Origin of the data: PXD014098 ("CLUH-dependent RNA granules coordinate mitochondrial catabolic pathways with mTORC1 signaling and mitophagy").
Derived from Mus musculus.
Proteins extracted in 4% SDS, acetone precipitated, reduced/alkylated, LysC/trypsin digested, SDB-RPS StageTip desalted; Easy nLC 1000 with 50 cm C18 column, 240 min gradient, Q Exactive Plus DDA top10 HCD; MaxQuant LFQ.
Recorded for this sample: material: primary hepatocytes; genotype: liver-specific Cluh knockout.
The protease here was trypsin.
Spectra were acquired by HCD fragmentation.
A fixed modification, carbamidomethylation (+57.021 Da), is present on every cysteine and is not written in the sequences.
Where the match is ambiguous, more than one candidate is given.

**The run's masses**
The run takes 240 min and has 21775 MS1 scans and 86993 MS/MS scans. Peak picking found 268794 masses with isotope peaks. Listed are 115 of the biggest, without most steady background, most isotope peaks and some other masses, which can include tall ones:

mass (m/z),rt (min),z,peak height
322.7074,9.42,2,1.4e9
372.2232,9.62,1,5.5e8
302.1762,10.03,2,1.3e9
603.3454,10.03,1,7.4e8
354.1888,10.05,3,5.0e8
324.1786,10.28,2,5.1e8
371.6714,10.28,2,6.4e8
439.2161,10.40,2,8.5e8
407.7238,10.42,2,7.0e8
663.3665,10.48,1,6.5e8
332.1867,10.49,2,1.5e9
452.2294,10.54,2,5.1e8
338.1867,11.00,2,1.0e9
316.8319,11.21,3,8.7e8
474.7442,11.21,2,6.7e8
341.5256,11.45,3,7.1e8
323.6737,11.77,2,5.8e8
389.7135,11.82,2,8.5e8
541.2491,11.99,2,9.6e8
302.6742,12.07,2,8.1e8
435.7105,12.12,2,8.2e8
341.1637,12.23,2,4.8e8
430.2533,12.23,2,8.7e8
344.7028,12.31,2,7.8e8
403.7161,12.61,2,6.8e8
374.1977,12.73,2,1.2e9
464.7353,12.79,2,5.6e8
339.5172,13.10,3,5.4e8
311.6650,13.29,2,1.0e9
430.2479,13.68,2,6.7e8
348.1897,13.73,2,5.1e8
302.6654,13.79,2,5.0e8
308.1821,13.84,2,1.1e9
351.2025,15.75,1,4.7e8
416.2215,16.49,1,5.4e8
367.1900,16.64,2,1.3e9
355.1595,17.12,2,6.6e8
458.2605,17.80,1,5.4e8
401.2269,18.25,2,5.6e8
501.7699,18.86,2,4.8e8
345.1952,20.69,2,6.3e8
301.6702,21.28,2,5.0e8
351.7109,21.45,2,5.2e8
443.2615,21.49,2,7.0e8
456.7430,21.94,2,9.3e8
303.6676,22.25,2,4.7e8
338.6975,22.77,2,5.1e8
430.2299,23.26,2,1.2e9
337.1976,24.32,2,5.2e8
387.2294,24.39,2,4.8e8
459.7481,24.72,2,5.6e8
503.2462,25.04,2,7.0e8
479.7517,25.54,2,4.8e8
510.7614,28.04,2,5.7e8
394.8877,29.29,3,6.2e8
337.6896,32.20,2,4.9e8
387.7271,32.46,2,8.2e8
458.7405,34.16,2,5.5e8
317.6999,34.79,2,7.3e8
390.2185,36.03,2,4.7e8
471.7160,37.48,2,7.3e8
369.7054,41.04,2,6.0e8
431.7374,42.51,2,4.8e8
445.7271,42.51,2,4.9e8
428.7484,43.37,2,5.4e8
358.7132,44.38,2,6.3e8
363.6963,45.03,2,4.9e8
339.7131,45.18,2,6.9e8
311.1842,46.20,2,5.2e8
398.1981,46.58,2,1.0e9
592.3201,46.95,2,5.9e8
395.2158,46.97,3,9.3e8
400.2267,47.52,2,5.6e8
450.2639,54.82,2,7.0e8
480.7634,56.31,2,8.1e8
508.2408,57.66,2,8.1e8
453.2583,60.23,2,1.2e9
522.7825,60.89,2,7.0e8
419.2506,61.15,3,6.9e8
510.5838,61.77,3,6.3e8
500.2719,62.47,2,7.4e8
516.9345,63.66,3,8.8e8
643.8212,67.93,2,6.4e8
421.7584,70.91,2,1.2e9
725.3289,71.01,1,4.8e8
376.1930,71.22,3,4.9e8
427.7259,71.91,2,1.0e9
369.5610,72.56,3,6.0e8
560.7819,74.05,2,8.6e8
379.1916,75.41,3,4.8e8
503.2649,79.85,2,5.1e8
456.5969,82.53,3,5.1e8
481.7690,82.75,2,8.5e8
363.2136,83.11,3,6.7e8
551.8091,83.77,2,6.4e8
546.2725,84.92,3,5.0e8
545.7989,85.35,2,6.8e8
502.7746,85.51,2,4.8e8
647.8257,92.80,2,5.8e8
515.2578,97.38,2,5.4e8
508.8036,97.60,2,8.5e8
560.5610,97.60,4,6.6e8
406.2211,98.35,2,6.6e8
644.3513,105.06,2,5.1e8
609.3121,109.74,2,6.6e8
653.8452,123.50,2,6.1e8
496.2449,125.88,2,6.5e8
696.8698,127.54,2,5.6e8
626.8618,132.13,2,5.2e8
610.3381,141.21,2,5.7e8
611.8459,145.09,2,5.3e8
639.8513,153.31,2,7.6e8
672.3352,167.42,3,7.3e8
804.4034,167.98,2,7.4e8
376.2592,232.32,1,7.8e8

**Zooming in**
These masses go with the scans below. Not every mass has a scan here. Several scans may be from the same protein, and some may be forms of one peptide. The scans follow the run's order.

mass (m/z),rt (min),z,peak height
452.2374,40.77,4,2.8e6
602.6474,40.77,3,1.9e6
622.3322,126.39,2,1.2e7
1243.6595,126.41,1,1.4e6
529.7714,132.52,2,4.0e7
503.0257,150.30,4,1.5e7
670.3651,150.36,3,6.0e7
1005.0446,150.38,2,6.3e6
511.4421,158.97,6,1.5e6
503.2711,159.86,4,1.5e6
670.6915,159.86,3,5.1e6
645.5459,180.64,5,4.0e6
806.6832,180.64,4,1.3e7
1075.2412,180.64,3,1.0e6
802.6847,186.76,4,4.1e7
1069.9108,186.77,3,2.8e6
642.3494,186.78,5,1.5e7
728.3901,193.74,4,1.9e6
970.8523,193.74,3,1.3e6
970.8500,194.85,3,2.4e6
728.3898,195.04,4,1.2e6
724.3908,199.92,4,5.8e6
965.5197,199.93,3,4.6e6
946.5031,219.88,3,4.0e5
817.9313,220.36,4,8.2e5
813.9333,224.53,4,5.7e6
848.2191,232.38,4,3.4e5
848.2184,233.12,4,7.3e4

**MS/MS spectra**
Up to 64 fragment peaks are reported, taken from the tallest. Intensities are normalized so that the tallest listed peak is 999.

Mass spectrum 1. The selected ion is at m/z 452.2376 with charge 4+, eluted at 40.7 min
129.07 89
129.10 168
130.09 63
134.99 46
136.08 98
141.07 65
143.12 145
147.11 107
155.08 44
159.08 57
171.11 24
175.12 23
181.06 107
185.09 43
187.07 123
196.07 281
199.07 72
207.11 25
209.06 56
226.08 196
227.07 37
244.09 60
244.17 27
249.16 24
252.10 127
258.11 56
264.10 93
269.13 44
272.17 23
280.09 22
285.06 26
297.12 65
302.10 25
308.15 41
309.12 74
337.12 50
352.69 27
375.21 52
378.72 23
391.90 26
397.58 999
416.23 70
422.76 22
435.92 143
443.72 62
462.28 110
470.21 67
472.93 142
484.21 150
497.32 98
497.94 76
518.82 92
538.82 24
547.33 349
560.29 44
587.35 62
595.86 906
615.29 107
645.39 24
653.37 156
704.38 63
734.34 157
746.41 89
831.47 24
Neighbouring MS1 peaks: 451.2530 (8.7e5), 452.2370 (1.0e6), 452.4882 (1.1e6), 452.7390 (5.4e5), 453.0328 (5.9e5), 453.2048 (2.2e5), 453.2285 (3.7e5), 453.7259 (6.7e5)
Annotation: 397.58 [y11^3]; 595.86 [y11^2]; 547.33 [y10^2]; 226.08 [b2-H2O]; 653.37 [y12^2]; 143.12 [int(GL-CO)]; 435.92 [y12^3]; 187.07 [int(GE)]; 462.28 [y8^2]; 497.32 [y4]; 518.82 [y9^2]; 129.07 [int(AG)]; 746.41 [y14^2]; 497.94 [y14^3]; 297.12 [b3-H2O]; 587.35 [y11-NH3^2]; 244.09 [b2]; 159.08 [int(GE-CO)]; 258.11 [int(AGE)]; 155.08 [int(PG)]; 227.07 [b2-NH3]; 302.10 [int(GED)]; 538.82 [y10-NH3^2]; 171.11 [int(GL)]; 249.16 [y4^2]; 175.12 [y1]; 272.17 [y2]
Candidate sequences:
  ENAGEDPGLARQAPKPR	high, 99%
From: Dermcidin (DCD, P81605, Homo sapiens), a common contaminant

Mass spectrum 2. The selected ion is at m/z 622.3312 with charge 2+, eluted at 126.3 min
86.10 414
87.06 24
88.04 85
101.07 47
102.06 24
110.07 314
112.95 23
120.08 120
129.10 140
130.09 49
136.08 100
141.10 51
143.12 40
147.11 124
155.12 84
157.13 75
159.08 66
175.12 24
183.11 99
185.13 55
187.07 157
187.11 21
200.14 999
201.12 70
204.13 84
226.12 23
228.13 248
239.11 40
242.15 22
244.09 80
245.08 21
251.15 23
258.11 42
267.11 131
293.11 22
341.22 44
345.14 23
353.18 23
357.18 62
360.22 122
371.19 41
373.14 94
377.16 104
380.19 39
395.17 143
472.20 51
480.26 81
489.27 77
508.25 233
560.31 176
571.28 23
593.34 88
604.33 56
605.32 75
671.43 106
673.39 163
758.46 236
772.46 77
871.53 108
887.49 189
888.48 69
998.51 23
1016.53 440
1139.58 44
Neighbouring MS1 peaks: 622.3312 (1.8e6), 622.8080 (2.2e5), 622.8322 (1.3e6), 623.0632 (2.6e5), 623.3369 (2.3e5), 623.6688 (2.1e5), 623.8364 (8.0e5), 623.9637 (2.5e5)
Annotation: 200.14 [a2]; 1016.53 [y10]; 86.10 [immonium L/I]; 228.13 [b2]; 887.49 [y9]; 560.31 [y6]; 673.39 [y7]; 187.07 [int(Q[Deamidated]G)]; 129.10 [y1-H2O]; 147.11 [y1]; 360.22 [y4]; 88.04 [immonium D]; 204.13 [y2]; 489.27 [y5]; 772.46 [y8]; 157.13 [int(IA-CO)]; 159.08 [int(Q[Deamidated]G-CO)]; 357.18 [b3]; 185.13 [int(IA)]; 472.20 [b4]; 130.09 [y1-NH3]; 258.11 [int(AQ[Deamidated]G)]; 371.19 [int(IAQ[Deamidated]G)]; 102.06 [immonium E]; 87.06 [a1]; 571.28 [b5]; 187.11 [y2-NH3]; 245.08 [int(ED)]
Candidate sequences:
  NIEDVIAQ[Deamidated]GVGK	high, 99%
From: Large ribosomal subunit protein P2 (Rplp2, P99027)

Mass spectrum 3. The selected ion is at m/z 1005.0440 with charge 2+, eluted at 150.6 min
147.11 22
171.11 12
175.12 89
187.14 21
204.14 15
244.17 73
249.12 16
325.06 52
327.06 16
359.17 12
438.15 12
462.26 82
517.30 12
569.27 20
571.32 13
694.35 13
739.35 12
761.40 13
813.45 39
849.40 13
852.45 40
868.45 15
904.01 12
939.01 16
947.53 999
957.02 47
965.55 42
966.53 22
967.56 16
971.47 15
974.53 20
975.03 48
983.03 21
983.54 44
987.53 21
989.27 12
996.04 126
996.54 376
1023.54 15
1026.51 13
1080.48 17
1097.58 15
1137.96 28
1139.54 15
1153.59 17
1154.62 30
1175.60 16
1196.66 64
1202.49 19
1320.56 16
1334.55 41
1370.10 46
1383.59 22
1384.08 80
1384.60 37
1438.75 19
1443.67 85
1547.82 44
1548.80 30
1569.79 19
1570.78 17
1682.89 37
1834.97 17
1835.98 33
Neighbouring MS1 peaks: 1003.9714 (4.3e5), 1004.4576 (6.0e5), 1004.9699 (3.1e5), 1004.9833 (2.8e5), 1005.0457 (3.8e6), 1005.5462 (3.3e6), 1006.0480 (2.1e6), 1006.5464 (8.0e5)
Annotation: 947.53 [y17^2]; 996.54 [p-NH3^2]; 996.04 [p-H2O^2]; 175.12 [y1]; 462.26 [y4]; 1196.66 [y11]; 1547.82 [b14]; 983.54 [b9]; 965.55 [b9-H2O]; 813.45 [b7]; 1835.98 [b17 M+1]; 966.53 [b9-NH3]; 1438.75 [y13]; 1834.97 [b17]; 939.01 [y17-NH3^2]; 1097.58 [y10]; 868.45 [b16^2]; 571.32 [b5]; 761.40 [y7]; 359.17 [b3]; 904.01 [y16^2]; 171.11 [int(VA)]
Candidate sequences:
  DSRLVLEVAQHLGESTVR	high, 99%
From: ATP synthase F(1) complex catalytic subunit beta, mitochondrial (Atp5f1b, P56480)

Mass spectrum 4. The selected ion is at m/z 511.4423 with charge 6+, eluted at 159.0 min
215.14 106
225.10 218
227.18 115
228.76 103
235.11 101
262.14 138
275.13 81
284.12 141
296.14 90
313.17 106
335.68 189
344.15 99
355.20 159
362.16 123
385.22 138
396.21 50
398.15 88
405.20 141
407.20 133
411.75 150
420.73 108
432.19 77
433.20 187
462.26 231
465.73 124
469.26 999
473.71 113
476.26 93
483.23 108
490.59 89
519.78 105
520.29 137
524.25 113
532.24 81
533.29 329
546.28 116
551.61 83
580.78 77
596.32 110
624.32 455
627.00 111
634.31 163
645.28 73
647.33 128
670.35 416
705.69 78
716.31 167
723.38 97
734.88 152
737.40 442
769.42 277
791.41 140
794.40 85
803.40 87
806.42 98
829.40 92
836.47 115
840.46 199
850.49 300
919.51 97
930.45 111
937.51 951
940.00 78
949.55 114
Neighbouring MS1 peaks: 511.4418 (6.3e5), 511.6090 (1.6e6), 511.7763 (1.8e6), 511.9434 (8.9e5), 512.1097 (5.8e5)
Annotation: no ion series assigned
Candidate sequences: no peptide assigned

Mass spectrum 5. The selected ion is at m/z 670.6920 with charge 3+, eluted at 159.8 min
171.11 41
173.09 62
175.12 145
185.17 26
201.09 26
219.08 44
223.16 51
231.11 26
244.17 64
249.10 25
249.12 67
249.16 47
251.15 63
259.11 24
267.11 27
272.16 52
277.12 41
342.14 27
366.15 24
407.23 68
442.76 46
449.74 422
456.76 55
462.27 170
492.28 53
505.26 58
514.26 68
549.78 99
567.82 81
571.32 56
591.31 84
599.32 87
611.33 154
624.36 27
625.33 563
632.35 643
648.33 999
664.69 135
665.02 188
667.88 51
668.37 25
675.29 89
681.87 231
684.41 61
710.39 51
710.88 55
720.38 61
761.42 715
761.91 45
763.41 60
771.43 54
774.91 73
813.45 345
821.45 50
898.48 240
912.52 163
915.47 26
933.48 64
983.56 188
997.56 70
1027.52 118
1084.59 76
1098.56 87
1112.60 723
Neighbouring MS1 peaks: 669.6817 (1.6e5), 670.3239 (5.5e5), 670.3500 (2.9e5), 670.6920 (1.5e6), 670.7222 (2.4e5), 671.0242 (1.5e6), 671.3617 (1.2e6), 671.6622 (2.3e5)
Against scan 3, this peptide measures about 0.98 Da heavier. Shared peaks include scan 3's b5, b7, b9, y1, y4 and y7. Shifted by that mass: scan 3's y10 to 1098.56.
Annotation: 648.33 [y6]; 1112.60 [b10]; 761.42 [y7]; 632.35 [y17^3]; 625.33 [b11^2]; 449.74 [y8^2]; 813.45 [b7]; 898.48 [y8]; 681.87 [b12^2]; 665.02 [p-NH3^3]; 983.56 [b9]; 462.27 [y4]; 912.52 [b8]; 175.12 [y1]; 664.69 [p-H2O^3]; 1027.52 [y9]; 549.78 [y10^2]; 1098.56 [y10]; 599.32 [y11^2]; 591.31 [y5]; 774.91 [b14^2]; 514.26 [y9^2]; 407.23 [b7^2]; 251.15 [int(HL)]; 173.09 [int(AQ[Deamidated]-CO)]; 720.38 [y13^2]; 684.41 [b6]; 505.26 [y9-H2O^2]; 571.32 [b5]; 710.88 [b13^2 M+1]; 456.76 [b8^2]; 492.28 [b9^2]; 710.39 [b13^2]; 223.16 [int(HL-CO)]; 171.11 [int(VA)]; 342.14 [b3-NH3]; 267.11 [int(Q[Deamidated]H)]; 201.09 [int(AQ[Deamidated])]
Candidate sequences:
  DSRLVLEVAQ[Deamidated]HLGESTVR	high, 99%
From: ATP synthase F(1) complex catalytic subunit beta, mitochondrial (Atp5f1b, P56480)

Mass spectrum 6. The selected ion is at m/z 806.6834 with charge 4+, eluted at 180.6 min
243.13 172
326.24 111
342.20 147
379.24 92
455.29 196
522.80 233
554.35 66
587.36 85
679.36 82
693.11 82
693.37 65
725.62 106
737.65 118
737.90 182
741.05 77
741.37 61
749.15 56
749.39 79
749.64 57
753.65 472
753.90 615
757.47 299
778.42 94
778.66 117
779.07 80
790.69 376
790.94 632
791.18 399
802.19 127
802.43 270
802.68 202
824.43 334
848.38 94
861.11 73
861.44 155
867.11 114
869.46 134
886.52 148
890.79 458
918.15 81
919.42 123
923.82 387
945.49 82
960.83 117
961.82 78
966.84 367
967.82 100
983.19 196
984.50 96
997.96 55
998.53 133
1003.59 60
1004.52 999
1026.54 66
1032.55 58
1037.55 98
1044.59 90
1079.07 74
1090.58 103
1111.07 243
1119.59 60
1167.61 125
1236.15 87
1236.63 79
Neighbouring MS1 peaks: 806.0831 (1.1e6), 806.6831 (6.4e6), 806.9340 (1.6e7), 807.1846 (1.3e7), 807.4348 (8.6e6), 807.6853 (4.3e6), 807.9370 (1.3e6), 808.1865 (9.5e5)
Annotation: 1004.52 [y28^3]; 790.94 [p-CH4SO^4 M+1]; 753.90 [y28^4 M+1]; 753.65 [y28^4]; 890.79 [y25^3]; 791.18 [p-CH4SO^4 M+2]; 923.82 [y26^3]; 790.69 [p-CH4SO^4]; 966.84 [y27^3]; 824.43 [y23^3]; 757.47 [y7]; 802.43 [p-NH3^4]; 1111.07 [y21^2]; 522.80 [y10^2]; 802.68 [p-NH3^4 M+1]; 455.29 [b4]; 243.13 [int(LE)]; 886.52 [y8]; 342.20 [int(VLE)]; 802.19 [p-H2O^4]; 1167.61 [y22^2]; 778.66 [y29^4 M+1]; 867.11 [y24^3]; 326.24 [b3]; 1090.58 [b20^2]; 1037.55 [y29^3]; 778.42 [y29^4]; 379.24 [y7^2]; 1044.59 [y10]; 1236.15 [y23^2]; 587.36 [y5]; 741.05 [y21^3]; 1079.07 [y21-CH4SO^2]; 554.35 [b5]; 1026.54 [b29^3]; 1003.59 [b9]
Candidate sequences:
  LVLEVAQHLGESTVRTIAM[Oxidation]DGTEGLVRGQK	fairly high, 90%
From: ATP synthase F(1) complex catalytic subunit beta, mitochondrial (Atp5f1b, P56480)

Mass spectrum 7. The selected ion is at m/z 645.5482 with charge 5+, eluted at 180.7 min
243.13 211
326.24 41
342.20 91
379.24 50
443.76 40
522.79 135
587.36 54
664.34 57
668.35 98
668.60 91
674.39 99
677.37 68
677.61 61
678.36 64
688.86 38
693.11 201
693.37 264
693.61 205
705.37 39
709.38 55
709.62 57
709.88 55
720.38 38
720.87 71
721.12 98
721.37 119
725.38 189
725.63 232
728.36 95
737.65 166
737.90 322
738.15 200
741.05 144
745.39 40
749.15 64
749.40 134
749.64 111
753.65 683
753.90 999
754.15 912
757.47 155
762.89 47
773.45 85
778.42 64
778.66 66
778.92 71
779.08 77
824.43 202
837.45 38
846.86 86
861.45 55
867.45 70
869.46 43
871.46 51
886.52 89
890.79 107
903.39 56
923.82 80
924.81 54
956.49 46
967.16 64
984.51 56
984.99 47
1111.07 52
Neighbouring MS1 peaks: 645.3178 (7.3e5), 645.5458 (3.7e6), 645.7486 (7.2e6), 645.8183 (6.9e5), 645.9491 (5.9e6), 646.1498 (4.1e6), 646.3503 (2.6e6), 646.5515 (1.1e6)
The same neutral mass as scan 6, in a different charge state and at about the same time. The peaks in common include scan 6's y7^2, y8, y10^2, y21^2, y21^3, y23^3, y25^3 and y26^3.
Annotation: 824.43 [y23^3]; 757.47 [y7]; 741.05 [y21^3]; 522.79 [y10^2]; 890.79 [y25^3]; 886.52 [y8]; 923.82 [y26^3]; 587.36 [y5]; 1111.07 [y21^2]; 379.24 [y7^2]; 326.24 [b3]; 443.76 [y8^2]
Candidate sequences:
  LVLEVAQHLGESTVRTIAM[Oxidation]DGTEGLVRGQK	fairly high, 90%
From: ATP synthase F(1) complex catalytic subunit beta, mitochondrial (Atp5f1b, P56480)

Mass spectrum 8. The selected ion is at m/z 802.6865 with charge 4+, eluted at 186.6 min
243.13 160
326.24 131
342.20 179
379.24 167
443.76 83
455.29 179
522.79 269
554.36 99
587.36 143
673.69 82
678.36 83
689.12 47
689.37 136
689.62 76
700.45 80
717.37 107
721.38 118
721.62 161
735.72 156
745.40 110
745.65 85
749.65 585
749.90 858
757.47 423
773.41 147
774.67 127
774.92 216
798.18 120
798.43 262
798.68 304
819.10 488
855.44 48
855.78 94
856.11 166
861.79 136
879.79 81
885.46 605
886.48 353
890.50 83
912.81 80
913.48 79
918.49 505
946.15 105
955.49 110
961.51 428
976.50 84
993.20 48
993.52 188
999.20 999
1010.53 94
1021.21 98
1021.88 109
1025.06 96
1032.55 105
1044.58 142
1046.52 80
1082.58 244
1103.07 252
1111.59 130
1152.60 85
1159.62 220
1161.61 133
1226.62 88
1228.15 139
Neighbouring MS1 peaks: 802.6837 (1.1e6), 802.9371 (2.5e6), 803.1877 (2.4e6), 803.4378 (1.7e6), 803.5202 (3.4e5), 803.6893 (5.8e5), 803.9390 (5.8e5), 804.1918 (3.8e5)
Relative to scan 6, the neutral mass is about 15.99 Da lighter. Shared peaks include scan 6's b3, b4, b5, y5, y7, y7^2, y10 and y10^2. Moved by the same mass, divided by the ion's charge: scan 6's b20^2 to 1082.58, b29^3 to 1021.21, y21^2 to 1103.07, y21^3 to 735.72, y23^2 to 1228.15.
Annotation: 999.20 [y28^3]; 749.90 [y28^4 M+1]; 885.46 [y25^3]; 749.65 [y28^4]; 918.49 [y26^3]; 819.10 [y23^3]; 961.51 [y27^3]; 757.47 [y7]; 798.68 [p-NH3^4 M+1]; 522.79 [y10^2]; 798.43 [p-NH3^4]; 1103.07 [y21^2]; 1082.58 [b20^2]; 1159.62 [y11]; 342.20 [int(VLE)]; 455.29 [b4]; 379.24 [y7^2]; 721.62 [y27^4 M+1]; 243.13 [int(LE)]; 735.72 [y21^3]; 773.41 [y22^3]; 587.36 [y5]; 1044.58 [y10]; 1228.15 [y23^2]; 689.37 [b13^2]; 861.79 [y24^3]; 1161.61 [b22^2]; 326.24 [b3]; 798.18 [p-H2O^4]; 721.38 [y27^4]; 554.36 [b5]; 1021.21 [b29^3]; 1025.06 [b19^2]; 1152.60 [b22-H2O^2]; 890.50 [b8]; 443.76 [y8^2]; 673.69 [y19^3]; 700.45 [y6]
Candidate sequences:
  LVLEVAQHLGESTVRTIAMDGTEGLVRGQK	high, 99%
From: ATP synthase F(1) complex catalytic subunit beta, mitochondrial (Atp5f1b, P56480)

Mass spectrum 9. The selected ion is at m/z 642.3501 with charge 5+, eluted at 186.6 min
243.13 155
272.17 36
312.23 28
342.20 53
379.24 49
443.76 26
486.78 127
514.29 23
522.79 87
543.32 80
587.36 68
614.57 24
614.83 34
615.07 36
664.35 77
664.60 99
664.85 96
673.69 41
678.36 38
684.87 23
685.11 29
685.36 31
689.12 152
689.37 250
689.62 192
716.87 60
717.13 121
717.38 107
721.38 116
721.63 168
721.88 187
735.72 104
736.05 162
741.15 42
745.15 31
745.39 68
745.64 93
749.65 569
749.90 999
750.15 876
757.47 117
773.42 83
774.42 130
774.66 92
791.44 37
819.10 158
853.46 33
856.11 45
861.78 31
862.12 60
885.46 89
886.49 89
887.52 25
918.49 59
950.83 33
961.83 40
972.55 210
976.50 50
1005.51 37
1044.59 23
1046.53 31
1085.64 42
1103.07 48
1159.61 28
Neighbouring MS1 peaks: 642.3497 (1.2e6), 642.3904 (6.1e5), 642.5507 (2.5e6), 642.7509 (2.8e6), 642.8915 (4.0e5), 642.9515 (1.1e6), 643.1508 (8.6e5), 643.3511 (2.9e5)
Same neutral mass as scan 8, in a different charge state and at about the same time. Shared peaks include scan 8's y19^3, y21^2, y21^3, y22^3, y23^3, y24^3, y25^3 and y26^3.
Annotation: 689.37 [b13^2]; 736.05 [y21^3 M+1]; 819.10 [y23^3]; 757.47 [y7]; 735.72 [y21^3]; 886.49 [y8]; 885.46 [y25^3]; 522.79 [y10^2]; 773.42 [y22^3]; 587.36 [y5]; 862.12 [y24^3 M+1]; 918.49 [y26^3]; 379.24 [y7^2]; 1103.07 [y21^2]; 673.69 [y19^3]; 861.78 [y24^3]; 1159.61 [y11]; 443.76 [y8^2]; 1044.59 [y10]
Candidate sequences:
  LVLEVAQHLGESTVRTIAMDGTEGLVRGQK	fairly high, 90%
From: ATP synthase F(1) complex catalytic subunit beta, mitochondrial (Atp5f1b, P56480)

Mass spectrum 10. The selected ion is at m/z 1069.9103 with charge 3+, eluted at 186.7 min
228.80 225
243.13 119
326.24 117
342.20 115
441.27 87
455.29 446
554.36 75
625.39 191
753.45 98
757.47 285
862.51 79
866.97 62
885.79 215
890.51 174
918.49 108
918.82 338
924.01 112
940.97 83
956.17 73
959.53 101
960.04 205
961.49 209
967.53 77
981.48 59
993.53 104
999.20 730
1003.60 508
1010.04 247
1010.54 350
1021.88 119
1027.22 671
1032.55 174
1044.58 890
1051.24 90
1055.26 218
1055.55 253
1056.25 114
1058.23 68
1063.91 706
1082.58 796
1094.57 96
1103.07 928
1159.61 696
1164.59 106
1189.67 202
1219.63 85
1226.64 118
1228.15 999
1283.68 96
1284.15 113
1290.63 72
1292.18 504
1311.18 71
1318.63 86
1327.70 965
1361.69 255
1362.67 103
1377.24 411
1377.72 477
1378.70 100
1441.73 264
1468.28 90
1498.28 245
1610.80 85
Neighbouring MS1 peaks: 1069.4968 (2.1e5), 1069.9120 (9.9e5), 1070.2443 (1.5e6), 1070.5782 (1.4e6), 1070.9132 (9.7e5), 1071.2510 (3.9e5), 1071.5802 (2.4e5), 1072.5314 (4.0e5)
The same neutral mass as scan 9, at another charge and at about the same time. Shared peaks include that scan's y7, y10, y11 and y21^2.
Annotation: 1228.15 [y23^2]; 1327.70 [y25^2]; 1103.07 [y21^2]; 1044.58 [y10]; 1082.58 [b20^2]; 999.20 [y28^3]; 1063.91 [p-H2O^3]; 1159.61 [y11]; 1003.60 [b9]; 1292.18 [y24^2]; 1377.72 [b13]; 455.29 [b4]; 1377.24 [y26^2]; 1010.54 [y19^2 M+1]; 757.47 [y7]; 1441.73 [y27^2]; 1361.69 [y13]; 1010.04 [y19^2]; 1498.28 [y28^2]; 960.04 [b18^2 M+1]; 1189.67 [b11]; 625.39 [b6]; 890.51 [b8]; 243.13 [int(LE)]; 326.24 [b3]; 342.20 [int(VLE)]; 924.01 [b17^2]; 959.53 [b18^2]; 753.45 [b7]; 1094.57 [y21-NH3^2]; 1283.68 [y24-NH3^2]; 441.27 [int(VLEV)]; 1219.63 [y23-NH3^2]; 862.51 [a8]; 554.36 [b5]; 1290.63 [y12]; 1311.18 [b25^2]
Candidate sequences:
  LVLEVAQHLGESTVRTIAMDGTEGLVRGQK	high, 99%
From: ATP synthase F(1) complex catalytic subunit beta, mitochondrial (Atp5f1b, P56480)

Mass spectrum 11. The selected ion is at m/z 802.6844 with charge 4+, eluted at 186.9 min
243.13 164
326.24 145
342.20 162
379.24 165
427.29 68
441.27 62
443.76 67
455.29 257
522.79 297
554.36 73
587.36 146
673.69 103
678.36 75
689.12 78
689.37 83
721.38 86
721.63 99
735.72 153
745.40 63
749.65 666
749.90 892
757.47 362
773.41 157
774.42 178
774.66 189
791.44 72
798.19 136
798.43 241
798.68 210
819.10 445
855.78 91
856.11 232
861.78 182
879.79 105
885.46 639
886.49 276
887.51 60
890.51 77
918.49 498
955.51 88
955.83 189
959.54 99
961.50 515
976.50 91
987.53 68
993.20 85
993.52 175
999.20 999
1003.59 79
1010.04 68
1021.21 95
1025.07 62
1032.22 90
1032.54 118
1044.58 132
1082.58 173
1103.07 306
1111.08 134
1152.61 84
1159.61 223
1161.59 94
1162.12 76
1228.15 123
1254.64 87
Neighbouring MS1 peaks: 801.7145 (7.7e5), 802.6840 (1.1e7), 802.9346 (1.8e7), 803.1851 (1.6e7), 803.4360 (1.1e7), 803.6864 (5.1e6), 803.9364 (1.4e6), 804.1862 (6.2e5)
The same neutral mass as scan 10, at another charge and at about the same time. The peaks in common include that scan's b20^2, y7, y10, y11, y19^2, y21^2, y23^2 and y28^3.
Annotation: 999.20 [y28^3]; 749.90 [y28^4 M+1]; 749.65 [y28^4]; 885.46 [y25^3]; 961.50 [y27^3]; 918.49 [y26^3]; 819.10 [y23^3]; 757.47 [y7]; 1103.07 [y21^2]; 522.79 [y10^2]; 455.29 [b4]; 798.43 [p-NH3^4]; 1159.61 [y11]; 798.68 [p-NH3^4 M+1]; 774.66 [y29^4 M+1]; 861.78 [y24^3]; 774.42 [y29^4]; 1082.58 [b20^2]; 379.24 [y7^2]; 243.13 [int(LE)]; 342.20 [int(VLE)]; 773.41 [y22^3]; 735.72 [y21^3]; 587.36 [y5]; 326.24 [b3]; 798.19 [p-H2O^4]; 1111.08 [b21^2]; 1044.58 [y10]; 1228.15 [y23^2]; 673.69 [y19^3]; 959.54 [b18^2]; 721.63 [y27^4 M+1]; 1021.21 [b29^3]; 1032.22 [y29^3]; 1254.64 [b24^2]; 721.38 [y27^4]; 1152.61 [b22-H2O^2]; 689.37 [b13^2]; 1003.59 [b9]; 890.51 [b8]; 554.36 [b5]; 427.29 [a4]; 1010.04 [y19^2]; 443.76 [y8^2]; 441.27 [int(VLEV)]
Candidate sequences:
  LVLEVAQHLGESTVRTIAMDGTEGLVRGQK	high, 99%
From: ATP synthase F(1) complex catalytic subunit beta, mitochondrial (Atp5f1b, P56480)

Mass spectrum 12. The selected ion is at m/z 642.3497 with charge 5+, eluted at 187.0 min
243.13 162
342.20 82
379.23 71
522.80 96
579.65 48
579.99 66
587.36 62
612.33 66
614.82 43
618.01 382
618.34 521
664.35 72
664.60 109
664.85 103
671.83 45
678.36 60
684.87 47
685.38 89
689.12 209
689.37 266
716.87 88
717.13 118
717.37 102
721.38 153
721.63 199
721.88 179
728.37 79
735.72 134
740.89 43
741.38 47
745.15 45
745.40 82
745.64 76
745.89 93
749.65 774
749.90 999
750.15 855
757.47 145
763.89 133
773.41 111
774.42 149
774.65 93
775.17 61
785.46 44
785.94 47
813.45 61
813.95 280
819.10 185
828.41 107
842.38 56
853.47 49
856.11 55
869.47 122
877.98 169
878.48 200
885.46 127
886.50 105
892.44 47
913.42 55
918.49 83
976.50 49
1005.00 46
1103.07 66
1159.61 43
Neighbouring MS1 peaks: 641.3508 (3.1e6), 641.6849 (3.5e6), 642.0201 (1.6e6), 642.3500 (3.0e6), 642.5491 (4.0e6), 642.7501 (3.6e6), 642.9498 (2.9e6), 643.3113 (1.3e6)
Same precursor as scan 9 and at about the same time. The peaks in common include scan 9's y10^2, y11, y21^2, y21^3, y22^3, y23^3, y25^3 and y26^3.
Annotation: 819.10 [y23^3]; 757.47 [y7]; 735.72 [y21^3]; 885.46 [y25^3]; 773.41 [y22^3]; 522.80 [y10^2]; 918.49 [y26^3]; 379.23 [y7^2]; 1103.07 [y21^2]; 587.36 [y5]; 1159.61 [y11]
Candidate sequences:
  LVLEVAQHLGESTVRTIAMDGTEGLVRGQK	fairly high, 90%
From: ATP synthase F(1) complex catalytic subunit beta, mitochondrial (Atp5f1b, P56480)

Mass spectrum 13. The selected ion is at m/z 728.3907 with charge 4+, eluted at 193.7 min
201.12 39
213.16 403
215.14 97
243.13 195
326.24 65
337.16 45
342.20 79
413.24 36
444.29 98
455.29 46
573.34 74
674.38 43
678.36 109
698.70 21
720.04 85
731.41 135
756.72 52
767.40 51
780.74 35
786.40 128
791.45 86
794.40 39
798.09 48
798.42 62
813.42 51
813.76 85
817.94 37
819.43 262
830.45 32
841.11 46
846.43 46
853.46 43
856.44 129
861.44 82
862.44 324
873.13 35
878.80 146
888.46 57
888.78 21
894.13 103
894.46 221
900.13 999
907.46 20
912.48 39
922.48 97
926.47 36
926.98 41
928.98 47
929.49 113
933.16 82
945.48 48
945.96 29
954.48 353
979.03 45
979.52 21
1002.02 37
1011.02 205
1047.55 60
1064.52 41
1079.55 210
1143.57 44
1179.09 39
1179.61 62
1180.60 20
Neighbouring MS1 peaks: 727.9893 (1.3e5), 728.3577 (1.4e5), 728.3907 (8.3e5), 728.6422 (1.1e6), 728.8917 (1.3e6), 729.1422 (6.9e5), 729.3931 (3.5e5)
Compared with scan 6, the neutral mass is about 313.17 Da lighter. Recurring here: that scan's b3 and b4. Shifted by that mass, divided by the ion's charge: that scan's y7 to 444.29 (y4 here), y8 to 573.34 (y5 here), y10 to 731.41 (y7 here), y21^2 to 954.48 (y18^2 here), y22^2 to 1011.02 (y19^2 here).
Annotation: 900.13 [y25^3]; 213.16 [b2]; 954.48 [y18^2]; 862.44 [y24^3]; 819.43 [y23^3]; 1079.55 [y20^2]; 1011.02 [y19^2]; 243.13 [int(LE)]; 731.41 [y7]; 786.40 [y22^3]; 444.29 [y4]; 215.14 [int(TI)]; 922.48 [y18-CH4SO^2]; 720.04 [y20^3]; 933.16 [y26^3]; 861.44 [y16^2]; 342.20 [int(VLE)]; 573.34 [y5]; 326.24 [b3]; 1047.55 [y20-CH4SO^2]; 767.40 [y14^2]; 945.48 [y18-H2O^2]; 846.43 [y8]; 455.29 [b4]; 337.16 [int(AQH)]; 1143.57 [y21^2]; 674.38 [y6]; 1064.52 [y10]; 1179.09 [y22^2]; 201.12 [int(TV)]; 817.94 [y15^2]; 1002.02 [y19-H2O^2]; 413.24 [int(LEVA)]; 945.96 [y18-NH3^2]
Candidate sequences:
  LVLEVAQHLGESTVRTIAM[Oxidation]DGTEGLVR	high, 99%
From: ATP synthase F(1) complex catalytic subunit beta, mitochondrial (Atp5f1b, P56480)

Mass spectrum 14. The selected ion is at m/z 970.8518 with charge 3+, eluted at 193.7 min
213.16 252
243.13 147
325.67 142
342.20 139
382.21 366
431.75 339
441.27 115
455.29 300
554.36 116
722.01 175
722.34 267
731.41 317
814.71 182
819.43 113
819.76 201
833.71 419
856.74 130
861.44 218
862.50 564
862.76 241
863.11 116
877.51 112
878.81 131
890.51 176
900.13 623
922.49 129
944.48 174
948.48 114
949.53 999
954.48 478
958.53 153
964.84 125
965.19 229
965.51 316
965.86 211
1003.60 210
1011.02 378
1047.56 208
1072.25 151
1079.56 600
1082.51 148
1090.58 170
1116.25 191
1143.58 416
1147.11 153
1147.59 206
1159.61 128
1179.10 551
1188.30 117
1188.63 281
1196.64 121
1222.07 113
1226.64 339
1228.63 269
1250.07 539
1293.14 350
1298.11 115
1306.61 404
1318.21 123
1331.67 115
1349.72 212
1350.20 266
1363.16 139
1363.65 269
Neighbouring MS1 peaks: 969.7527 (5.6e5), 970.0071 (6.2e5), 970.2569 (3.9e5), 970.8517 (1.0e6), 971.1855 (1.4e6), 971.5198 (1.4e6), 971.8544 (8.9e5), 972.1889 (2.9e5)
Same neutral mass as scan 13, in a different charge state and at about the same time. The peaks in common include scan 13's y7, y16^2, y18^2, y19^2, y20^2, y21^2, y22^2 and y25^3.
Annotation: 949.53 [p-CH4SO^3]; 900.13 [y25^3]; 1079.56 [y20^2]; 1179.10 [y22^2]; 954.48 [y18^2]; 1143.58 [y21^2]; 1011.02 [y19^2]; 1293.14 [y24^2]; 731.41 [y7]; 455.29 [b4]; 1228.63 [y23^2]; 213.16 [b2]; 965.19 [p-NH3^3]; 861.44 [y16^2]; 1003.60 [b9]; 1047.56 [y20-CH4SO^2]; 890.51 [b8]; 1090.58 [b20^2]; 342.20 [int(VLE)]; 922.49 [y18-CH4SO^2]; 964.84 [p-H2O^3]; 1196.64 [y23-CH4SO^2]; 554.36 [b5]; 441.27 [int(VLEV)]
Candidate sequences:
  LVLEVAQHLGESTVRTIAM[Oxidation]DGTEGLVR	fairly high, 90%
From: ATP synthase F(1) complex catalytic subunit beta, mitochondrial (Atp5f1b, P56480)

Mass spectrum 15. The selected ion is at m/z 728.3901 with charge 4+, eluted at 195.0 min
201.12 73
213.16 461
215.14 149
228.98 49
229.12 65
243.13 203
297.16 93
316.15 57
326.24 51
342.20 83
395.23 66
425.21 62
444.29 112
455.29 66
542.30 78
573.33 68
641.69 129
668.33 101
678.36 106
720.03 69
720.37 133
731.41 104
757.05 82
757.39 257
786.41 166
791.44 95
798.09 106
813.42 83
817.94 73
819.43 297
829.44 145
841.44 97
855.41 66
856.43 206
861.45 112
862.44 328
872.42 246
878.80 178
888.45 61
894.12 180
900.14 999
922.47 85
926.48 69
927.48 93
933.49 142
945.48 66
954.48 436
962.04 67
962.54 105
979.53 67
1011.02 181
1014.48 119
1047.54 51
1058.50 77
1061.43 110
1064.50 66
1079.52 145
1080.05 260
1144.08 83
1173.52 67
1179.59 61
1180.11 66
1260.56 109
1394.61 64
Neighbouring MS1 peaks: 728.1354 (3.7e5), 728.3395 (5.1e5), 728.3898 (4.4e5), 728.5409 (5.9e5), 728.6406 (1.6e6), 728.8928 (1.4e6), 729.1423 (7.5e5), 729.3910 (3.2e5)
Same neutral mass as scan 14, at another charge. Recurring here: scan 14's b2, b4, y7, y16^2, y18^2, y19^2 and y25^3.
Annotation: 900.14 [y25^3]; 213.16 [b2]; 954.48 [y18^2]; 862.44 [y24^3]; 819.43 [y23^3]; 243.13 [int(LE)]; 1011.02 [y19^2]; 786.41 [y22^3]; 215.14 [int(TI)]; 720.37 [y20^3 M+1]; 444.29 [y4]; 861.45 [y16^2]; 731.41 [y7]; 342.20 [int(VLE)]; 817.94 [y15^2]; 201.12 [int(TV)]; 720.03 [y20^3]; 573.33 [y5]; 945.48 [y18-H2O^2]; 1064.50 [y10]; 455.29 [b4]; 229.12 [int(EV)]; 326.24 [b3]
Candidate sequences:
  LVLEVAQHLGESTVRTIAM[Oxidation]DGTEGLVR	high, 99%
From: ATP synthase F(1) complex catalytic subunit beta, mitochondrial (Atp5f1b, P56480)

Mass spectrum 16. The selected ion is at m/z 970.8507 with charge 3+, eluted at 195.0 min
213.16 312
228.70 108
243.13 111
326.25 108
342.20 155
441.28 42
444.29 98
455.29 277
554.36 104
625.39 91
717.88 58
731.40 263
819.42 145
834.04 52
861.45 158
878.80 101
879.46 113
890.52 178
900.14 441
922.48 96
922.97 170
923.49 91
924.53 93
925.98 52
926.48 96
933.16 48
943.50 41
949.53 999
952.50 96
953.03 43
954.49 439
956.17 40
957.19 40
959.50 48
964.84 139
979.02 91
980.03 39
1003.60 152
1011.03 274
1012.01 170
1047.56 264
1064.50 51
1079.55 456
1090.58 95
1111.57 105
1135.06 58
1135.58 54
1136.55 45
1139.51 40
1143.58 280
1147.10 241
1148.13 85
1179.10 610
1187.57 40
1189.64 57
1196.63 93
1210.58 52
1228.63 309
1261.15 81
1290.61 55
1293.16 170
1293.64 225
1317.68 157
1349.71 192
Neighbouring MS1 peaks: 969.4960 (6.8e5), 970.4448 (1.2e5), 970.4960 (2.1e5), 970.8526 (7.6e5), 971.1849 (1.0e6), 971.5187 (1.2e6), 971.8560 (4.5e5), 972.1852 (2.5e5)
Same neutral mass as scan 15, in a different charge state and at about the same time. Recurring here: scan 15's b4, y4, y7, y10, y16^2, y18^2, y19^2 and y25^3.
Annotation: 949.53 [p-CH4SO^3]; 1179.10 [y22^2]; 1079.55 [y20^2]; 900.14 [y25^3]; 954.49 [y18^2]; 213.16 [b2]; 1228.63 [y23^2]; 1143.58 [y21^2]; 455.29 [b4]; 1011.03 [y19^2]; 1047.56 [y20-CH4SO^2]; 731.40 [y7]; 1147.10 [y22-CH4SO^2]; 1349.71 [y25^2]; 890.52 [b8]; 1293.16 [y24^2]; 861.45 [y16^2]; 342.20 [int(VLE)]; 1003.60 [b9]; 964.84 [p-H2O^3]; 243.13 [int(LE)]; 326.25 [b3]; 554.36 [b5]; 444.29 [y4]; 926.48 [y17^2 M+1]; 1090.58 [b20^2]; 1196.63 [y23-CH4SO^2]; 625.39 [b6]; 979.02 [y19-CH4SO^2]; 717.88 [y13^2]; 1135.06 [y21-NH3^2]; 925.98 [y17^2]; 1064.50 [y10]; 933.16 [y26^3]; 441.28 [int(VLEV)]
Candidate sequences:
  LVLEVAQHLGESTVRTIAM[Oxidation]DGTEGLVR	high, 99%
From: ATP synthase F(1) complex catalytic subunit beta, mitochondrial (Atp5f1b, P56480)

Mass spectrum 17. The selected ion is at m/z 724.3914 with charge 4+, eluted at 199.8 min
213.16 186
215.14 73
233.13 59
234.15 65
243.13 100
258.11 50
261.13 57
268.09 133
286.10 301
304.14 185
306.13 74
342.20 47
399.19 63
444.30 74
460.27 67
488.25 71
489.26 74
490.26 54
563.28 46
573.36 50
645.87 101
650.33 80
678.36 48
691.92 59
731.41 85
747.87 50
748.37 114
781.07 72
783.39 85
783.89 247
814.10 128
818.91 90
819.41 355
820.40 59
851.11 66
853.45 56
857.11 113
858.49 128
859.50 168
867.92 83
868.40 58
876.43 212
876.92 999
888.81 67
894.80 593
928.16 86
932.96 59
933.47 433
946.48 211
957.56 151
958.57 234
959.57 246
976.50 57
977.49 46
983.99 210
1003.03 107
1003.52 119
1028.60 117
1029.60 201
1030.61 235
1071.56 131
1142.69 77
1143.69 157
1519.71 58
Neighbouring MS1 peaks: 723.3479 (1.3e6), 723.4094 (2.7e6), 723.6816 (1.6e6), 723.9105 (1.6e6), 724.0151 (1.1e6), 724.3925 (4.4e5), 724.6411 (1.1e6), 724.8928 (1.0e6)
Compared with scan 16, this peptide measures about 15.99 Da lighter. Shared peaks include scan 16's b2, y4 and y7. Shifted by that mass, divided by the ion's charge: that scan's y16^2 to 853.45, y18^2 to 946.48, y19^2 to 1003.03, y20^2 to 1071.56, y25^3 to 894.80.
Annotation: 894.80 [y25^3]; 946.48 [y18^2]; 213.16 [b2]; 1071.56 [y20^2]; 814.10 [y23^3]; 857.11 [y24^3]; 1003.03 [y19^2]; 731.41 [y7]; 444.30 [y4]; 781.07 [y22^3]; 853.45 [y16^2]
Candidate sequences:
  LVLEVAQHLGESTVRTIAMDGTEGLVR	fairly high, 90%
From: ATP synthase F(1) complex catalytic subunit beta, mitochondrial (Atp5f1b, P56480)

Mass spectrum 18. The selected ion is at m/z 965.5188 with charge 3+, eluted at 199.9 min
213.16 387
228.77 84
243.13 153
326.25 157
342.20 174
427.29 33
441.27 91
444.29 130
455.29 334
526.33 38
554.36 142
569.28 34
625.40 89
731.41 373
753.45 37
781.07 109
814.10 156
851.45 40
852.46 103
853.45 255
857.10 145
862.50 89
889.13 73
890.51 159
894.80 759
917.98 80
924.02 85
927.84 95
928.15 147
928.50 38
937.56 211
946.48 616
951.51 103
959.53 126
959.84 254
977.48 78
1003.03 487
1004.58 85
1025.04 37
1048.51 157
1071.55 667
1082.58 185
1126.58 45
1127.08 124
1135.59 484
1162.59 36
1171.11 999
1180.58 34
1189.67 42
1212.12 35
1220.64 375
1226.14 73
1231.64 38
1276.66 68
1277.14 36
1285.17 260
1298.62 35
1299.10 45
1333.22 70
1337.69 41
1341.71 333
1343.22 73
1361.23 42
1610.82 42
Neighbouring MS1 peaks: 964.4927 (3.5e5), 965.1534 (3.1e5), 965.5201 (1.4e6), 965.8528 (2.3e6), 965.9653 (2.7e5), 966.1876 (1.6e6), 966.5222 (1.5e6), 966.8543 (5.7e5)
Same neutral mass as scan 17, in a different charge state and at about the same time. Shared peaks include scan 17's b2, y4, y7, y16^2, y18^2, y19^2, y20^2 and y25^3.
Annotation: 1171.11 [y22^2]; 894.80 [y25^3]; 1071.55 [y20^2]; 946.48 [y18^2]; 1003.03 [y19^2]; 1135.59 [y21^2]; 213.16 [b2]; 1220.64 [y23^2]; 731.41 [y7]; 455.29 [b4]; 1341.71 [y25^2]; 1285.17 [y24^2]; 853.45 [y16^2]; 959.84 [p-NH3^3]; 1082.58 [b20^2]; 342.20 [int(VLE)]; 890.51 [b8]; 326.25 [b3]; 1048.51 [y10]; 243.13 [int(LE)]; 554.36 [b5]; 444.29 [y4]; 1127.08 [y21-NH3^2]; 441.27 [int(VLEV)]; 625.40 [b6]; 924.02 [b17^2]; 917.98 [y17^2]; 977.48 [y9]; 1226.14 [b23^2]; 1276.66 [y24-NH3^2]; 1126.58 [y21-H2O^2]; 1189.67 [b11]; 753.45 [b7]; 1162.59 [y22-NH3^2]; 1212.12 [y23-NH3^2]; 427.29 [a4]
Candidate sequences:
  LVLEVAQHLGESTVRTIAMDGTEGLVR	high, 99%
From: ATP synthase F(1) complex catalytic subunit beta, mitochondrial (Atp5f1b, P56480)

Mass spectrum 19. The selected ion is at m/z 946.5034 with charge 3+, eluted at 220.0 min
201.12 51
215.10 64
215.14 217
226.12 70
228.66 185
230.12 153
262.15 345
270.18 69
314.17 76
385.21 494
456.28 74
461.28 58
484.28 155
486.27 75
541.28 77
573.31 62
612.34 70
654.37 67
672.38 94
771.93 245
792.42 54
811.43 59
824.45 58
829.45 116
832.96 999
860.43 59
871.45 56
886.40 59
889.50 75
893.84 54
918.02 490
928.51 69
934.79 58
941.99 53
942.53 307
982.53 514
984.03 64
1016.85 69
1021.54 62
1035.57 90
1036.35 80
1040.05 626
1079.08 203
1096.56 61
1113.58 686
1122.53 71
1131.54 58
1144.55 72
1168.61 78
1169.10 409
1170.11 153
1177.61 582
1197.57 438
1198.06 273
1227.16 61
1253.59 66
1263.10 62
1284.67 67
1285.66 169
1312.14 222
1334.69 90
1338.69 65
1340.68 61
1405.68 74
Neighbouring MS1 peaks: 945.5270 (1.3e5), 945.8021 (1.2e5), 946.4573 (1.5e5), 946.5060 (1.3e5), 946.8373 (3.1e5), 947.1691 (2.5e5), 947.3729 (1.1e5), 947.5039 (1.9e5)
Annotation: 832.96 [y15^2]; 1113.58 [y20^2]; 1040.05 [y19^2]; 1177.61 [y21^2]; 982.53 [y18^2]; 385.21 [b4]; 918.02 [y17^2]; 1169.10 [y21-NH3^2]; 262.15 [y2]; 484.28 [b5]; 1168.61 [y21-H2O^2]; 314.17 [int(VVD)]; 889.50 [y16^2]; 456.28 [a5]; 612.34 [b6]; 270.18 [b3]; 1284.67 [y23^2]; 1253.59 [b12-NH3]; 215.10 [int(VD)]; 1340.68 [y12-NH3]; 1227.16 [y22^2]; 824.45 [y15-NH3^2]
Candidate sequences:
  AVVDVQFDEGLPPILNALEVQGRDSR	fairly high, 90%
From: ATP synthase F(1) complex catalytic subunit beta, mitochondrial (Atp5f1b, P56480)

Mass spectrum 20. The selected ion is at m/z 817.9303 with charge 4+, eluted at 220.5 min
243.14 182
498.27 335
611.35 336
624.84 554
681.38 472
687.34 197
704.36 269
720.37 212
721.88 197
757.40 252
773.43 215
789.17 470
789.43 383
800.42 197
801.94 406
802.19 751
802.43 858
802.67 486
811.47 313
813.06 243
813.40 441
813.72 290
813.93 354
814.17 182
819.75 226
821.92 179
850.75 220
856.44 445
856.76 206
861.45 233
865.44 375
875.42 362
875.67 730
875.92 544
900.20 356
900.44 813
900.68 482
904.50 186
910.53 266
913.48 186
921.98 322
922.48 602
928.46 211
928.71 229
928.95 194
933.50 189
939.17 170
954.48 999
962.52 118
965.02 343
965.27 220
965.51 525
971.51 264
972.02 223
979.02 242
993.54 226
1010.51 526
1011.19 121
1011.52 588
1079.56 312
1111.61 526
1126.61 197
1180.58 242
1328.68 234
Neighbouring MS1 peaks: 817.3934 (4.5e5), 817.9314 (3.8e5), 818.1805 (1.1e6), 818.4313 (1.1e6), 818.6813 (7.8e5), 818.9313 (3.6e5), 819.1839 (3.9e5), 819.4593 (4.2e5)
Relative to scan 13, the neutral mass is about 358.16 Da heavier. Shared peaks include that scan's y16^2, y18^2 and y20^2.
Annotation: 954.48 [y18^2]; 922.48 [y18-CH4SO^2]; 624.84 [b11^2]; 1111.61 [b10]; 681.38 [b12^2]; 789.17 [y29^4]; 1079.56 [y20^2]; 861.45 [y16^2]
Candidate sequences:
  DSRLVLEVAQHLGESTVRTIAM[Oxidation]DGTEGLVR	low, 60%
From: ATP synthase F(1) complex catalytic subunit beta, mitochondrial (Atp5f1b, P56480), if the peptide is right

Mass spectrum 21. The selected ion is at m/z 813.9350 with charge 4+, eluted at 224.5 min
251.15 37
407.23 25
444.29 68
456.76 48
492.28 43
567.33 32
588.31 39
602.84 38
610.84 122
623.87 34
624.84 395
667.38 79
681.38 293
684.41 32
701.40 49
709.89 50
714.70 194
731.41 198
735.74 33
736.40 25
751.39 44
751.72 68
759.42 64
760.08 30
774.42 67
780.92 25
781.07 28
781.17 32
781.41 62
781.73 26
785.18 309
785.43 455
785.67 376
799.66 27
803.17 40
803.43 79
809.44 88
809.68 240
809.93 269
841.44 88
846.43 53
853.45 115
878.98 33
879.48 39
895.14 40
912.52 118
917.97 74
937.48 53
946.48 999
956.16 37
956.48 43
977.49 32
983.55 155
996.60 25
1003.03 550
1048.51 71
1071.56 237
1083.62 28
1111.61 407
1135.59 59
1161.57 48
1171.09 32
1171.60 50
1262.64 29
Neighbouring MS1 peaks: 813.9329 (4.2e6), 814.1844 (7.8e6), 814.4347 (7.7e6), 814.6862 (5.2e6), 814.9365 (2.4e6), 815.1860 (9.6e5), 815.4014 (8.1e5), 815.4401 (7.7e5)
Relative to scan 17, the neutral mass is about 358.17 Da heavier. Recurring here: scan 17's y4, y7, y16^2, y18^2, y19^2, y20^2 and y22^3.
Annotation: 946.48 [y18^2]; 1003.03 [y19^2]; 785.43 [y29^4 M+1]; 1111.61 [b10]; 624.84 [b11^2]; 785.67 [y29^4 M+2]; 785.18 [y29^4]; 681.38 [b12^2]; 809.93 [y15^2]; 809.68 [p-NH3^4]; 1071.56 [y20^2]; 731.41 [y7]; 714.70 [y20^3]; 983.55 [b9]; 912.52 [b8]; 853.45 [y16^2]; 809.44 [p-H2O^4]; 841.44 [b23^3]; 667.38 [b6-NH3]; 1048.51 [y10]; 444.29 [y4]; 774.42 [b14^2]; 759.42 [y14^2]; 1135.59 [y21^2]; 846.43 [y8]; 937.48 [y18-H2O^2]; 1171.60 [y22^2 M+1]; 709.89 [b13^2]; 456.76 [b8^2]; 492.28 [b9^2]; 251.15 [int(HL)]; 956.16 [b27^3]; 735.74 [b20^3]; 684.41 [b6]; 1171.09 [y22^2]; 1262.64 [y12]; 1083.62 [a10]; 781.07 [y22^3]; 407.23 [b7^2]
Candidate sequences:
  DSRLVLEVAQHLGESTVRTIAMDGTEGLVR	high, 99%
From: ATP synthase F(1) complex catalytic subunit beta, mitochondrial (Atp5f1b, P56480)

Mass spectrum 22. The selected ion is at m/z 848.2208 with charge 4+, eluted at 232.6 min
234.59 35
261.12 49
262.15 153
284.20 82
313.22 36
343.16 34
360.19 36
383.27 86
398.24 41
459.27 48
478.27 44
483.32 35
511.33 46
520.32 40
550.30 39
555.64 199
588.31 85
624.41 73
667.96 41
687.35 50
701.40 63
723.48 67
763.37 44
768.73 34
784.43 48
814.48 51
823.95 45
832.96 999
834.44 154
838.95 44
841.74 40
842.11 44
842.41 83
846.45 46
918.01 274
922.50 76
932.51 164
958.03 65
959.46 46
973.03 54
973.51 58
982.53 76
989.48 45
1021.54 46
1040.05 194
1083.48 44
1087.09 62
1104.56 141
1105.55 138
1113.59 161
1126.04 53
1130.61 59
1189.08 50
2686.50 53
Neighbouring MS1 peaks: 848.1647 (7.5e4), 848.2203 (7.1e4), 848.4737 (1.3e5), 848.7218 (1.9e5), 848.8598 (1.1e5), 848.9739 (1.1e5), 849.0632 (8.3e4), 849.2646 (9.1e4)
Relative to scan 19, the neutral mass is about 552.37 Da heavier. Shared peaks include that scan's y2, y15^2, y17^2, y18^2, y19^2 and y20^2.
Annotation: 832.96 [y15^2]; 918.01 [y17^2]; 555.64 [y15^3]; 1040.05 [y19^2]; 1113.59 [y20^2]; 262.15 [y2]; 1104.56 [y20-H2O^2]; 383.27 [b4]; 284.20 [b3]; 982.53 [y18^2]; 624.41 [b7]; 723.48 [b8]; 1130.61 [y10]; 784.43 [y14^2]; 823.95 [y15-H2O^2]
Candidate sequences:
  IVAVIGAVVDVQFDEGLPPILNALEVQGRDSR	fairly high, 90%
From: ATP synthase F(1) complex catalytic subunit beta, mitochondrial (Atp5f1b, P56480)

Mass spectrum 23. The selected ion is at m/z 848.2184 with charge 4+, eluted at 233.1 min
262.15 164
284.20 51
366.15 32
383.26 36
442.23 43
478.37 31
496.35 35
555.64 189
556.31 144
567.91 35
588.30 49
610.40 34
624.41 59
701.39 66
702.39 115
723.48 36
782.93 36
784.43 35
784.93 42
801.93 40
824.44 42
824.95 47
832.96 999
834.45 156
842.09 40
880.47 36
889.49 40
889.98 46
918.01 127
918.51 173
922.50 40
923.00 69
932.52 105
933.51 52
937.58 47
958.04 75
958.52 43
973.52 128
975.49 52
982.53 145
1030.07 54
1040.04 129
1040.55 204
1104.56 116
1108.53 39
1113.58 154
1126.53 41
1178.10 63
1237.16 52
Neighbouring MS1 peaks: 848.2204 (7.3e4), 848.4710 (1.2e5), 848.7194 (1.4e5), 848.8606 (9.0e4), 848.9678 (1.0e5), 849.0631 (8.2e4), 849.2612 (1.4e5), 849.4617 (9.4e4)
Same precursor as scan 22. The peaks in common include that scan's y2, y14^2, y15^2, y15^3, y17^2, y18^2, y19^2 and y20^2.
Annotation: 832.96 [y15^2]; 1040.55 [y19^2 M+1]; 555.64 [y15^3]; 918.51 [y17^2 M+1]; 262.15 [y2]; 1113.58 [y20^2]; 982.53 [y18^2]; 1040.04 [y19^2]; 973.52 [y18-H2O^2]; 918.01 [y17^2]; 1104.56 [y20-H2O^2]; 624.41 [b7]; 284.20 [b3]; 937.58 [b10]; 442.23 [int(VDVQ)]; 824.44 [y15-NH3^2]; 784.93 [y14^2 M+1]; 889.49 [y16^2]; 723.48 [b8]; 383.26 [b4]; 496.35 [b5]; 784.43 [y14^2]
Candidate sequences:
  IVAVIGAVVDVQFDEGLPPILNALEVQGRDSR	fairly high, 90%
From: ATP synthase F(1) complex catalytic subunit beta, mitochondrial (Atp5f1b, P56480)

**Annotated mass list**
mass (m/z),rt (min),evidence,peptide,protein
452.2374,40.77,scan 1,ENAGEDPGLARQAPKPR,"DCD of Homo sapiens, a contaminant"
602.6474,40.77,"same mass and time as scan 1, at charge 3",ENAGEDPGLARQAPKPR,"DCD of Homo sapiens, a contaminant"
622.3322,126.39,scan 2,NIEDVIAQ[Deamidated]GVGK,Rplp2
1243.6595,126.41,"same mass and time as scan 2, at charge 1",NIEDVIAQ[Deamidated]GVGK,Rplp2
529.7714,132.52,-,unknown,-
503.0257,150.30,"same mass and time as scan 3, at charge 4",DSRLVLEVAQHLGESTVR,Atp5f1b
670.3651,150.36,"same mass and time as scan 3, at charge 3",DSRLVLEVAQHLGESTVR,Atp5f1b
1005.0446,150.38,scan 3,DSRLVLEVAQHLGESTVR,Atp5f1b
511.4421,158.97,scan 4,unknown,-
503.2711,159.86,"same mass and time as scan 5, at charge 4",DSRLVLEVAQ[Deamidated]HLGESTVR,Atp5f1b
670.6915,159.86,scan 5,DSRLVLEVAQ[Deamidated]HLGESTVR,Atp5f1b
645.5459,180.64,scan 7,LVLEVAQHLGESTVRTIAM[Oxidation]DGTEGLVRGQK,Atp5f1b
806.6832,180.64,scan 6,LVLEVAQHLGESTVRTIAM[Oxidation]DGTEGLVRGQK,Atp5f1b
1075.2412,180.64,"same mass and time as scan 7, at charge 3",LVLEVAQHLGESTVRTIAM[Oxidation]DGTEGLVRGQK,Atp5f1b
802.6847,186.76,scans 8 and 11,LVLEVAQHLGESTVRTIAMDGTEGLVRGQK,Atp5f1b
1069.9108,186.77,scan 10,LVLEVAQHLGESTVRTIAMDGTEGLVRGQK,Atp5f1b
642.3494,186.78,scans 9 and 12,LVLEVAQHLGESTVRTIAMDGTEGLVRGQK,Atp5f1b
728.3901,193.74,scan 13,LVLEVAQHLGESTVRTIAM[Oxidation]DGTEGLVR,Atp5f1b
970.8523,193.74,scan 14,LVLEVAQHLGESTVRTIAM[Oxidation]DGTEGLVR,Atp5f1b
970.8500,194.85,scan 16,LVLEVAQHLGESTVRTIAM[Oxidation]DGTEGLVR,Atp5f1b
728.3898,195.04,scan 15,LVLEVAQHLGESTVRTIAM[Oxidation]DGTEGLVR,Atp5f1b
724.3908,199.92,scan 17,LVLEVAQHLGESTVRTIAMDGTEGLVR,Atp5f1b
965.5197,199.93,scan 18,LVLEVAQHLGESTVRTIAMDGTEGLVR,Atp5f1b
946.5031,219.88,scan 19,AVVDVQFDEGLPPILNALEVQGRDSR,Atp5f1b
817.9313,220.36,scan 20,DSRLVLEVAQHLGESTVRTIAM[Oxidation]DGTEGLVR (uncertain),"Atp5f1b, if the peptide is right"
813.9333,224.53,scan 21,DSRLVLEVAQHLGESTVRTIAMDGTEGLVR,Atp5f1b
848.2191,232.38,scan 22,IVAVIGAVVDVQFDEGLPPILNALEVQGRDSR,Atp5f1b
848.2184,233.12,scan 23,IVAVIGAVVDVQFDEGLPPILNALEVQGRDSR,Atp5f1b

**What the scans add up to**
- Scans 3, 5, 6, 7, 8, 9, 10, 11, 12, 13, 14, 15, 16, 17, 18, 19, 21, 22 and 23: 6 peptides of ATP synthase F(1) complex catalytic subunit beta, mitochondrial (Atp5f1b, P56480). These scans cover residues 63-124 of its 529 residues. Scan 20 may belong here too.